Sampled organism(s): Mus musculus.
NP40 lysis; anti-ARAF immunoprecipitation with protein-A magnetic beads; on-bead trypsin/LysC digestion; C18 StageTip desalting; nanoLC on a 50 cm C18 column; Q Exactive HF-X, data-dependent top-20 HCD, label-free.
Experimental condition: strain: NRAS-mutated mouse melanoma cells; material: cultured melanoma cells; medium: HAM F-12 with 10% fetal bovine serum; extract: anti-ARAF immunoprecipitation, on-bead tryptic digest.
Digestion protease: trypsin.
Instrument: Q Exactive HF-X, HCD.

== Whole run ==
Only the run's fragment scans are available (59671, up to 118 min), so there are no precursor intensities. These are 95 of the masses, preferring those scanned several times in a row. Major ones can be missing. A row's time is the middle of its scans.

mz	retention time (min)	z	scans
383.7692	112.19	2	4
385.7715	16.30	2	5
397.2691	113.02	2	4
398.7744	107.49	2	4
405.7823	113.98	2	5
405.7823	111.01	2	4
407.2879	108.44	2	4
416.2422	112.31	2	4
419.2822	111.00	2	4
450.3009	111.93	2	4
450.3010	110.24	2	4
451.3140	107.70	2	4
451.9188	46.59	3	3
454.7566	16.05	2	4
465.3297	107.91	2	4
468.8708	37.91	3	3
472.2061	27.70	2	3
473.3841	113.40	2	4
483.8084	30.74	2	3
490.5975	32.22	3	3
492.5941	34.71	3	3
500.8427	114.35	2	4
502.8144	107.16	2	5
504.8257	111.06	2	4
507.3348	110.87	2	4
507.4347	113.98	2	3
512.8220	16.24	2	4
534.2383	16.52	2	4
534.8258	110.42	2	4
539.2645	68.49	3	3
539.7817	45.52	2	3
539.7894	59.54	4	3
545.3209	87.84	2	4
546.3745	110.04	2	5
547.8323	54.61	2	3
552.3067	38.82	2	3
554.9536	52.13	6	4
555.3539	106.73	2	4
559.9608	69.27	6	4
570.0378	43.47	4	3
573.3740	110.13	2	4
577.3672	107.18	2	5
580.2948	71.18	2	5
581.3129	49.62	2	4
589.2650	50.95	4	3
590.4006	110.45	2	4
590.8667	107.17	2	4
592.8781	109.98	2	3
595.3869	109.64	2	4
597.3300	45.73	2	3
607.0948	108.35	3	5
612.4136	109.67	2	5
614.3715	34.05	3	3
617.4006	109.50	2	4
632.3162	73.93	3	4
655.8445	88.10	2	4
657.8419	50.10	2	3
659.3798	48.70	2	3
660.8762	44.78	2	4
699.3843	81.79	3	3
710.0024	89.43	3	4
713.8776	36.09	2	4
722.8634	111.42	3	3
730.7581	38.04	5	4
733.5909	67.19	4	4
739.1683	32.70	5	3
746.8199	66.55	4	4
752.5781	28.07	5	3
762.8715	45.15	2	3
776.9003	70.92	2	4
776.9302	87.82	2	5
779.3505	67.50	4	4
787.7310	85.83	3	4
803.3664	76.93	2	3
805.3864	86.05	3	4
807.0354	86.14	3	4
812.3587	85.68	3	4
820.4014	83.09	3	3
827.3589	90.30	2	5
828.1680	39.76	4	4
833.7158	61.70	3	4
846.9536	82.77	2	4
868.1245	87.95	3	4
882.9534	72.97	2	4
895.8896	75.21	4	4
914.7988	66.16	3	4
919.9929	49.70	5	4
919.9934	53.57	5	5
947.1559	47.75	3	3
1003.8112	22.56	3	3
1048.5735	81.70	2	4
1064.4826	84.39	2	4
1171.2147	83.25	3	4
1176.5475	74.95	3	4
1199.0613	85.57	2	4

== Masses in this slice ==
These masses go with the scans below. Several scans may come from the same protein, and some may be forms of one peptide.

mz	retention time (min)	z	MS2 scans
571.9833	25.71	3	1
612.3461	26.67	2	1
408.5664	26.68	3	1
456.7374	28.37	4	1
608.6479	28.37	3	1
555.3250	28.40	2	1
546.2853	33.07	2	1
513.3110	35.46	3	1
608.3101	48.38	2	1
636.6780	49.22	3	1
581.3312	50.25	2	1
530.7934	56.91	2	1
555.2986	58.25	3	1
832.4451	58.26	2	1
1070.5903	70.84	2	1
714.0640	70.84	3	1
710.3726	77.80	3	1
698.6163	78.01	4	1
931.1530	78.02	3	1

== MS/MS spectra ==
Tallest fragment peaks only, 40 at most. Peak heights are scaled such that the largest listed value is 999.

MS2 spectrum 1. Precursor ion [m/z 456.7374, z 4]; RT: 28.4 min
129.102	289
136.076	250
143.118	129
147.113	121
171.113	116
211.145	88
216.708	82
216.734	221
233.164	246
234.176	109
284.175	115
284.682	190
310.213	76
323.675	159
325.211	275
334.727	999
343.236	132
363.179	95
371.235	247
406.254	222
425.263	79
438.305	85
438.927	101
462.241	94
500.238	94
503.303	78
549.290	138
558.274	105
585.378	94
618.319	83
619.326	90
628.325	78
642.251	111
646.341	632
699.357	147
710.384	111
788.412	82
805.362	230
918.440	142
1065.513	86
Peak assignments:
ion	m/z
y1	147.113
y2	284.175
y5	549.290
y6	646.341
y6 2+	323.675
b6	788.412
b8	1065.513
y1-H2O	129.102
a2	233.164
int(PAGH)	363.179
int(PAGHH)	500.238
Imm-Y	136.076
Candidate peptides:
- FLERQNYNIPAGHHK	90%
From: 3'-5' exoribonuclease HELZ2 (Helz2, E9QAM5)

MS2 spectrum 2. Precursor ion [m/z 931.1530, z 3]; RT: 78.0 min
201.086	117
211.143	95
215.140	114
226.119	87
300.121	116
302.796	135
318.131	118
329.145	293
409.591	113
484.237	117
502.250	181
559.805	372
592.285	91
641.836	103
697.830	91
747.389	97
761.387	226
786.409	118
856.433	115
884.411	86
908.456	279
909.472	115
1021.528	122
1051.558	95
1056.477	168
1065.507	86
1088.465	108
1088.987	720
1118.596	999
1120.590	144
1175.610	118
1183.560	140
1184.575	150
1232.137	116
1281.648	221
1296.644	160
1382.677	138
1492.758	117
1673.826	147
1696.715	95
Peak assignments:
ion	m/z
y6	761.387
y7	908.456
y8	1021.528
y9	1118.596
y9 2+	559.805
y10	1281.648
y11	1382.677
y20 2+	1175.610
y21 2+	1232.137
b2	201.086
b3	329.145
b11	1183.560
b11 2+	592.285
b12	1296.644
b15	1673.826
b14-H2O	1492.758
b14-NH3 2+	747.389
int(PL)	211.143
int(LT)	215.140
Candidate peptides:
- AEQLDGLQRGDLLTYPLFGENKWK	90%
From: 3'-5' exoribonuclease HELZ2 (Helz2, E9QAM5)

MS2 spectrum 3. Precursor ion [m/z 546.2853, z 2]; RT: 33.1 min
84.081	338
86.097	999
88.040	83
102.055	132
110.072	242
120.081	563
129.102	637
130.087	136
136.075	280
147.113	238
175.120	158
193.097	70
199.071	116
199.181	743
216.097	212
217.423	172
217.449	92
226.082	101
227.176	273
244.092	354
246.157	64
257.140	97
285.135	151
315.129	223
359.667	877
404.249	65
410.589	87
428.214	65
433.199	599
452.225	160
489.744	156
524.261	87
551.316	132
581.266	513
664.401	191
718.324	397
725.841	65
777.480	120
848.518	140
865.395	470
Peak assignments:
ion	m/z
y1	175.120
y3	452.225
y4	581.266
y5	718.324
y5 2+	359.667
y6	865.395
y6 2+	433.199
y7 2+	489.744
b2	227.176
a2	199.181
int(EN-CO)	216.097
int(EN-H2O)	226.082
int(EN)	244.092
int(FH-CO)	257.140
int(FH)	285.135
Imm-L/I	86.097
Imm-E	102.055
Imm-H	110.072
Imm-F	120.081
Imm-Y	136.075
Candidate peptides:
- IIFHENYR	99%
From: 3'-5' exoribonuclease HELZ2 (Helz2, E9QAM5)

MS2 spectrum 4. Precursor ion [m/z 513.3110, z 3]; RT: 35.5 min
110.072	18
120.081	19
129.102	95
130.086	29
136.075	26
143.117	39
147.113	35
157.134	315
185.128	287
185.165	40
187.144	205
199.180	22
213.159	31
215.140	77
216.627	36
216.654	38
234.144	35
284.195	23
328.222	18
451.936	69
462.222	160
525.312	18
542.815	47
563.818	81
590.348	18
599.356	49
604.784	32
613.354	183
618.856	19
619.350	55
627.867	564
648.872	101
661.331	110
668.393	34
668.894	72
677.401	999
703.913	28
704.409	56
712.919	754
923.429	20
Peak assignments:
ion	m/z
y1	147.113
y10 2+	542.815
y11 2+	599.356
y12 2+	627.867
y13 2+	677.401
y13 3+	451.936
y14 2+	712.919
b2	185.128
b3	284.195
y1-H2O	129.102
y1-NH3	130.086
y11-H2O 2+	590.348
y12-H2O 2+	618.856
y12-NH3 2+	619.350
y13-H2O 2+	668.393
y13-NH3 2+	668.894
y14-H2O 2+	703.913
y14-NH3 2+	704.409
a2	157.134
Candidate peptides:
- LAVGLIAGRRPEGTK	90%
From: 3'-5' exoribonuclease HELZ2 (Helz2, E9QAM5)

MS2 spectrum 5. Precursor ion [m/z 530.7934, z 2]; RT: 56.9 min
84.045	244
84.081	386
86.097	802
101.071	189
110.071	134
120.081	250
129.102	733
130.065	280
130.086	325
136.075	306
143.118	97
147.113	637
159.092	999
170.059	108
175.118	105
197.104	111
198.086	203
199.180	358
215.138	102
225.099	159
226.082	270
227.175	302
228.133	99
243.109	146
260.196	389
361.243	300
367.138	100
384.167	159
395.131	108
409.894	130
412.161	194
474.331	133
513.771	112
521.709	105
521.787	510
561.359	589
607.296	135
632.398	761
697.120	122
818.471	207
Peak assignments:
ion	m/z
y1	147.113
y2	260.196
y3	361.243
y4	474.331
y5	561.359
y6	632.398
y7	818.471
b2	243.109
y1-H2O	129.102
y1-NH3	130.086
b2-H2O	225.099
b2-NH3	226.082
b3-NH3	412.161
a1	101.071
precursor-H2O 2+	521.787
int(LT)	215.138
Imm-Q-NH3	84.045
Imm-K-NH3	84.081
Imm-L/I	86.097
Imm-W	159.092
Candidate peptides:
- QNWASLTLK	99%
From: 3'-5' exoribonuclease HELZ2 (Helz2, E9QAM5)

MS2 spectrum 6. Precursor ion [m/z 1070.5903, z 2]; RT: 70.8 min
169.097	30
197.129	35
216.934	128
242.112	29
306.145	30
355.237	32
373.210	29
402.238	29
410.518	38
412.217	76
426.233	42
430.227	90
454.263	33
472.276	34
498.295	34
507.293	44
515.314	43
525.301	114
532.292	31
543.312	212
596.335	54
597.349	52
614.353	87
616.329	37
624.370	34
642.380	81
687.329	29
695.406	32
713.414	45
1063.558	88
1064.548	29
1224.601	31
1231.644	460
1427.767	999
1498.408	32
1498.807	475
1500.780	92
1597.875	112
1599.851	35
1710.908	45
Peak assignments:
ion	m/z
y9	1063.558
y11	1231.644
y11 2+	616.329
y13	1427.767
y14	1498.807
y15	1597.875
b5	430.227
b6	543.312
b7	642.380
b8	713.414
b5-H2O	412.217
b6-H2O	525.301
b7-H2O	624.370
b8-H2O	695.406
a5	402.238
int(AP)	169.097
int(PV)	197.129
int(ALVA)	355.237
int(STAL)	373.210
Candidate peptides:
- AVSTALVAPVPAPNSTVYQVR	90%
From: 3'-5' exoribonuclease HELZ2 (Helz2, E9QAM5)

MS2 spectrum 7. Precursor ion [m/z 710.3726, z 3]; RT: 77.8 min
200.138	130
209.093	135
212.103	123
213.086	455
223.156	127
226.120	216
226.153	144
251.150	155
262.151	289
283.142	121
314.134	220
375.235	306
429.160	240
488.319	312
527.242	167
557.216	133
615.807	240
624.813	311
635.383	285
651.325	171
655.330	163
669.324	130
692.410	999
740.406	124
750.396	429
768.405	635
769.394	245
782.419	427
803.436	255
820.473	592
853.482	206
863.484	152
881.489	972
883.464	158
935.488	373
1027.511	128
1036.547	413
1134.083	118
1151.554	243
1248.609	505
Peak assignments:
ion	m/z
y2	262.151
y3	375.235
y4	488.319
y5	635.383
y6	692.410
y7	820.473
y8	935.488
y9	1036.547
y10	1151.554
y11	1248.609
y11 2+	624.813
b6	655.330
b7	768.405
b8	881.489
y7-NH3	803.436
y11-H2O 2+	615.807
b7-H2O	750.396
b8-H2O	863.484
a7	740.406
int(PD)	213.086
int(PDT)	314.134
int(PDTD)	429.160
int(PDTDQ)	557.216
Candidate peptides:
- VPFHSSLLPDTDQGFLLSR	99%
From: 3'-5' exoribonuclease HELZ2 (Helz2, E9QAM5)

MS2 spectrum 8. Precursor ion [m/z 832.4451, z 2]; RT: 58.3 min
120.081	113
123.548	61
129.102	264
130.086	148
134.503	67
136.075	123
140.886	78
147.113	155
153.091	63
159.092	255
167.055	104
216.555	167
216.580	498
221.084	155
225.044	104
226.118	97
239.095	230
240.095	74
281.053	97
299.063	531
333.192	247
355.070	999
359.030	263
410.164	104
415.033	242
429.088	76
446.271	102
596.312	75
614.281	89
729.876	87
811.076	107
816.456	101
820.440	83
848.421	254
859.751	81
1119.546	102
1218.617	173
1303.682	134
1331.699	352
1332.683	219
Peak assignments:
ion	m/z
y1	147.113
y2	333.192
y3	446.271
y7	816.456
b7	848.421
b10	1119.546
b11	1218.617
b12	1331.699
y1-H2O	129.102
y1-NH3	130.086
Imm-Y	136.075
Imm-W	159.092
Candidate peptides:
- AREYTNLPSSVLWK	90%
From: 3'-5' exoribonuclease HELZ2 (Helz2, E9QAM5)

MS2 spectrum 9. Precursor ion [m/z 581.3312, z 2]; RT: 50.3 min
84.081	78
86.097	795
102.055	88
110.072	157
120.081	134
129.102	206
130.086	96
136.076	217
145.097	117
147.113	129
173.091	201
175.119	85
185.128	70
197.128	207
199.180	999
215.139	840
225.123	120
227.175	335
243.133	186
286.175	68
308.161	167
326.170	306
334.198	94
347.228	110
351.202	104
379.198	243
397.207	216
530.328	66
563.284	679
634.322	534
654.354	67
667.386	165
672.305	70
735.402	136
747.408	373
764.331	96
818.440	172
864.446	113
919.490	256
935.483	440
Peak assignments:
ion	m/z
y1	147.113
y3	347.228
y7	735.402
y8	864.446
y9	935.483
b2	227.175
y1-H2O	129.102
y1-NH3	130.086
a2	199.180
Imm-K-NH3	84.081
Imm-L/I	86.097
Imm-E	102.055
Candidate peptides:
- LIAEGTMVTVK	99%
From: 3'-5' exoribonuclease HELZ2 (Helz2, E9QAM5)
Probably mixed in: EITALAPSTMK, charge 2, m/z 581.31; its peaks: b2 243.133, y3 379.198, y5 563.284, y6 634.322, y7 747.408, y8 818.440, y9 919.490

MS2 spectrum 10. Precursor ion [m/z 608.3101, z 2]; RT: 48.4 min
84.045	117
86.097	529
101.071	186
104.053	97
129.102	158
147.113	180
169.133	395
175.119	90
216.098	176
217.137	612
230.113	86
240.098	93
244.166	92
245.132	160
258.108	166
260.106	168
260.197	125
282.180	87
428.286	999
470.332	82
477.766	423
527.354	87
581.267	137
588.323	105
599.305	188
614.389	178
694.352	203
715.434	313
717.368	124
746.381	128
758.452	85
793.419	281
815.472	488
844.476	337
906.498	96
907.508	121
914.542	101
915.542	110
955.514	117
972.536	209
Peak assignments:
ion	m/z
y1	175.119
y4	588.323
y5	717.368
b2	258.108
b2-H2O	240.098
a1	101.071
a2	230.113
precursor-H2O 2+	599.305
Imm-E-H2O	84.045
Imm-L/I	86.097
Candidate peptides:
- QELQEWVQR	99%
From: 3'-5' exoribonuclease HELZ2 (Helz2, E9QAM5)
Probably mixed in: SQIHDIVLVGGSTRIPK, charge 3, m/z 607.35; its peaks: y1 147.113, b2 216.098, y2 244.166, b5 581.267, b6 694.352, y7 758.452, b7 793.419, y8 815.472, y9 914.542

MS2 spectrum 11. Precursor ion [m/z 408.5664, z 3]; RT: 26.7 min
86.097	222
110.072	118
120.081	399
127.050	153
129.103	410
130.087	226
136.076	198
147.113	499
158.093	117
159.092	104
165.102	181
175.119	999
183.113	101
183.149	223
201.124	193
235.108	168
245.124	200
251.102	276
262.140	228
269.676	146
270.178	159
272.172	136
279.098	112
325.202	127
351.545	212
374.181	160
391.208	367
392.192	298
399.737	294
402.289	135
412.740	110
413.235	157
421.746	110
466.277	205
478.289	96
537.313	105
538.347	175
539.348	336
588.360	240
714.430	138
Peak assignments:
ion	m/z
y1	175.119
y2	272.172
y7	714.430
y8 2+	421.746
y9 2+	478.289
y10 3+	351.545
y1-NH3	158.093
y8-H2O 2+	412.740
y8-NH3 2+	413.235
Imm-L/I	86.097
Candidate peptides:
- GNPIQASGKVPR	90%
From: 3'-5' exoribonuclease HELZ2 (Helz2, E9QAM5)

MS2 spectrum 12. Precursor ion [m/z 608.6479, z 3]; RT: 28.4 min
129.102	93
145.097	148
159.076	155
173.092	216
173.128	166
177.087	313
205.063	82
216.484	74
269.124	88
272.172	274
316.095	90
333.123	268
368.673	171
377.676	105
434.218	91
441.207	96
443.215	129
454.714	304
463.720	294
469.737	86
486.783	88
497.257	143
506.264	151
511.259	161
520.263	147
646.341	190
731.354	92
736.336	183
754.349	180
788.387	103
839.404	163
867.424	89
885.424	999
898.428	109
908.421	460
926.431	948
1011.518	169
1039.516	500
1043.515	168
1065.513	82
Peak assignments:
ion	m/z
y6	646.341
b8	1065.513
b14 2+	839.404
y1-H2O	129.102
Candidate peptides:
- FLERQNYNIPAGHHK	60%
From: 3'-5' exoribonuclease HELZ2 (Helz2, E9QAM5), if the peptide is right

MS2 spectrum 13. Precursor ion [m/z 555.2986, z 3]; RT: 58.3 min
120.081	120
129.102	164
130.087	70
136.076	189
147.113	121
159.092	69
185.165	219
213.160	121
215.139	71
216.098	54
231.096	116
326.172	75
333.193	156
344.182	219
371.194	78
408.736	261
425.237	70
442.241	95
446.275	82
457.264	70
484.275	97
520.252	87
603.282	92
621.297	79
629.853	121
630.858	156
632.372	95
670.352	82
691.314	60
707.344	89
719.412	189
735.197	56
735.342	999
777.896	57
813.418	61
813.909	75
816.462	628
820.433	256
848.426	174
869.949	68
Same neutral mass as scan 8, in a different charge state and at about the same time. Shared peaks include scan 8's b7, y1, y2, y3 and y7.
Peak assignments:
ion	m/z
y1	147.113
y2	333.193
y3	446.275
y5	632.372
y6	719.412
y7	816.462
y7 2+	408.736
b4	520.252
b5	621.297
b6	735.342
b7	848.426
y1-H2O	129.102
y1-NH3	130.087
b5-H2O	603.282
a6	707.344
a7	820.433
int(VL-CO)	185.165
int(VL)	213.160
int(TN)	216.098
int(PSSV)	371.194
int(PSSVL)	484.275
int(PSSVLW)	670.352
Imm-Y	136.076
Imm-W	159.092
Candidate peptides:
- AREYTNLPSSVLWK	99%
From: 3'-5' exoribonuclease HELZ2 (Helz2, E9QAM5)

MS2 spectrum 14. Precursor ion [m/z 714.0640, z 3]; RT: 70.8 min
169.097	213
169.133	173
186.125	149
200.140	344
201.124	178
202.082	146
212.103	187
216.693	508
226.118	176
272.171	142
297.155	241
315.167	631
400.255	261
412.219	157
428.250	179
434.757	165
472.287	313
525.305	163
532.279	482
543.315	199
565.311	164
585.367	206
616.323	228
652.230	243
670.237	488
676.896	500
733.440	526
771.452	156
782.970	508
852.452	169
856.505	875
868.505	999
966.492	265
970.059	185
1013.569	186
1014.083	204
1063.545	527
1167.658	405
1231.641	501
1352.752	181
The same neutral mass as scan 6, at another charge and at about the same time. Shared peaks include that scan's b6, y9, y11 and y11 2+.
Peak assignments:
ion	m/z
y4	565.311
y7	852.452
y8	966.492
y9	1063.545
y9 2+	532.279
y11	1231.641
y11 2+	616.323
b6	543.315
b5-H2O	412.219
b6-H2O	525.305
Candidate peptides:
- AVSTALVAPVPAPNSTVYQVR	90%
From: 3'-5' exoribonuclease HELZ2 (Helz2, E9QAM5)
Probably mixed in: LSNIFVIGKGNKPWISLPR, charge 3, m/z 713.75; its peaks: b2 201.124, y2 272.171, b3 315.167, b4 428.250, y4 472.287, y5 585.367, y6 771.452, y7 868.505, y10 1167.658

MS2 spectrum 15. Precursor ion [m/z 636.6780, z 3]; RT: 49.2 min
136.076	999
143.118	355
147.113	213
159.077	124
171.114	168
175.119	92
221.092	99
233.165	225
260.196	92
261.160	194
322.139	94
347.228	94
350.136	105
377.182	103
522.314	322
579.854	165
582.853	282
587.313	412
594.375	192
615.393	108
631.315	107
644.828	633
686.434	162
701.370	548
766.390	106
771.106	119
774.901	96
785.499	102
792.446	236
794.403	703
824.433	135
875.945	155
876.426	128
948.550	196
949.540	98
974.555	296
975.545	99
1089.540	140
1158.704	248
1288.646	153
Peak assignments:
ion	m/z
y1	175.119
y4	522.314
y8	974.555
y13 2+	774.901
y14 2+	824.433
b2	261.160
y13-NH3 2+	766.390
a2	233.165
Candidate peptides:
- IFVAEMKDPQQVPIHR	90%
From: 3'-5' exoribonuclease HELZ2 (Helz2, E9QAM5)

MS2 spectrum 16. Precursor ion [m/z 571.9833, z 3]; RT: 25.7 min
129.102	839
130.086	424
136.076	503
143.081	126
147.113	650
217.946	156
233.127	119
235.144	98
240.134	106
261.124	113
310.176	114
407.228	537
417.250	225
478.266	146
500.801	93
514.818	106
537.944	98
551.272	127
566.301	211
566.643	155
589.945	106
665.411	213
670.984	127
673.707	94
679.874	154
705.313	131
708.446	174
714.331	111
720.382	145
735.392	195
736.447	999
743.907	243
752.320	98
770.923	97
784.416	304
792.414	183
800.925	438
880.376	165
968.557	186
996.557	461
Peak assignments:
ion	m/z
y1	147.113
y9 2+	514.818
y12 2+	679.874
y13 2+	743.907
y14 2+	800.925
b13 2+	720.382
b14 2+	784.416
y1-H2O	129.102
y1-NH3	130.086
y13-NH3 2+	735.392
y14-NH3 2+	792.414
precursor-NH3 3+	566.301
Candidate peptides:
- LNQSQDRAVRSALQK	90%
From: 3'-5' exoribonuclease HELZ2 (Helz2, E9QAM5)

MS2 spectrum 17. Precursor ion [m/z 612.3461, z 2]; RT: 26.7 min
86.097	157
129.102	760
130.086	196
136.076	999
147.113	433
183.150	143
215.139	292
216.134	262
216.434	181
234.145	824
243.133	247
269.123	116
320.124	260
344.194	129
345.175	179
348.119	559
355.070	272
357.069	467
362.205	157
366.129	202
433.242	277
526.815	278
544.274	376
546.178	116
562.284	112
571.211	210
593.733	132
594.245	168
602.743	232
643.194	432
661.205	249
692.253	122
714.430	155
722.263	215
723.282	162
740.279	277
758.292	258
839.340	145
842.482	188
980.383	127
Peak assignments:
ion	m/z
y7	714.430
y8	842.482
y10 2+	526.815
b3	269.123
Imm-L/I	86.097
Candidate peptides:
- GNPIQASGKVPR	90%
From: 3'-5' exoribonuclease HELZ2 (Helz2, E9QAM5)

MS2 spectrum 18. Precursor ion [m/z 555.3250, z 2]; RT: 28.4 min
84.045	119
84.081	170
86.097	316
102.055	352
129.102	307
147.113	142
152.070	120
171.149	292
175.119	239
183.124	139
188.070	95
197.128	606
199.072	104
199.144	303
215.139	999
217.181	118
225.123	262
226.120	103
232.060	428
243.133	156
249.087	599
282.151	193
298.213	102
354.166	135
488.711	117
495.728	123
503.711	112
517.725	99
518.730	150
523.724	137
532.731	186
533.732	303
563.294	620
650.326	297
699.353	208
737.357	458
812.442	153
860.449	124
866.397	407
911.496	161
Peak assignments:
ion	m/z
y1	175.119
y6	699.353
y7	812.442
b2	199.144
b3	298.213
a2	171.149
Imm-L/I	86.097
Candidate peptides:
- VVVLSSVHNR	90%
From: 3'-5' exoribonuclease HELZ2 (Helz2, E9QAM5)
Probably mixed in: EIESSPQYR, charge 2, m/z 554.77; its peaks: b2 243.133, y4 563.294, y5 650.326, y6 737.357, y7 866.397

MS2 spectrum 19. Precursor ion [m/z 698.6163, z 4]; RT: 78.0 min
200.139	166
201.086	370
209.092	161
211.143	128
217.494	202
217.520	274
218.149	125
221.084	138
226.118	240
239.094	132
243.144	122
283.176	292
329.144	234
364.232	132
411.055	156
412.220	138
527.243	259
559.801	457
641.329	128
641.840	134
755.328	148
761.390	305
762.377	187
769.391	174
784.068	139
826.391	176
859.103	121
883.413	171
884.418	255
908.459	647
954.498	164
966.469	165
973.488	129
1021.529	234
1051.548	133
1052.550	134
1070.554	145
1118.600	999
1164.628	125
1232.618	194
The same neutral mass as scan 2, at another charge and at about the same time. Shared peaks include scan 2's b2, b3, y6, y7, y9 and y9 2+.
Peak assignments:
ion	m/z
y6	761.390
y7	908.459
y9	1118.600
y9 2+	559.801
y10 2+	641.329
y20 3+	784.068
b2	201.086
b3	329.144
int(PL)	211.143
int(NK)	243.144
Candidate peptides:
- AEQLDGLQRGDLLTYPLFGENKWK	90%
From: 3'-5' exoribonuclease HELZ2 (Helz2, E9QAM5)

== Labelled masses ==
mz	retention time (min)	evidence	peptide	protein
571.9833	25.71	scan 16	LNQSQDRAVRSALQK	Helz2
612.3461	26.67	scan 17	GNPIQASGKVPR	Helz2
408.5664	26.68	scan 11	GNPIQASGKVPR	Helz2
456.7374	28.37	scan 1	FLERQNYNIPAGHHK	Helz2
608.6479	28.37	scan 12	FLERQNYNIPAGHHK (uncertain)	Helz2, if the peptide is right
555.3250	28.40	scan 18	VVVLSSVHNR	Helz2
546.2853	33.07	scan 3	IIFHENYR	Helz2
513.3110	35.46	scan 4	LAVGLIAGRRPEGTK	Helz2
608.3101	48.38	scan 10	QELQEWVQR	Helz2
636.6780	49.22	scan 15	IFVAEMKDPQQVPIHR	Helz2
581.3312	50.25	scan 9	LIAEGTMVTVK	Helz2
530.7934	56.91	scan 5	QNWASLTLK	Helz2
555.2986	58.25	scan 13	AREYTNLPSSVLWK	Helz2
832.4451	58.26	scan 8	AREYTNLPSSVLWK	Helz2
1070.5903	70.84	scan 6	AVSTALVAPVPAPNSTVYQVR	Helz2
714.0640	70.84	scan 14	AVSTALVAPVPAPNSTVYQVR	Helz2
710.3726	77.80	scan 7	VPFHSSLLPDTDQGFLLSR	Helz2
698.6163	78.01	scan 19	AEQLDGLQRGDLLTYPLFGENKWK	Helz2
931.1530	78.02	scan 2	AEQLDGLQRGDLLTYPLFGENKWK	Helz2

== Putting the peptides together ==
- Scans 1, 2, 3, 4, 5, 6, 7, 8, 9, 10, 11, 13, 14, 15, 16, 17, 18 and 19: 14 peptides of 3'-5' exoribonuclease HELZ2 (Helz2, E9QAM5). These scans cover residues 252-275, 357-365, 641-680, 767-781, 983-990, 1008-1019, 1115-1124, 1205-1213, 1231-1241, 1337-1350, 1459-1474 and 2434-2463 of its 2947 residues. Scan 12 may belong here too.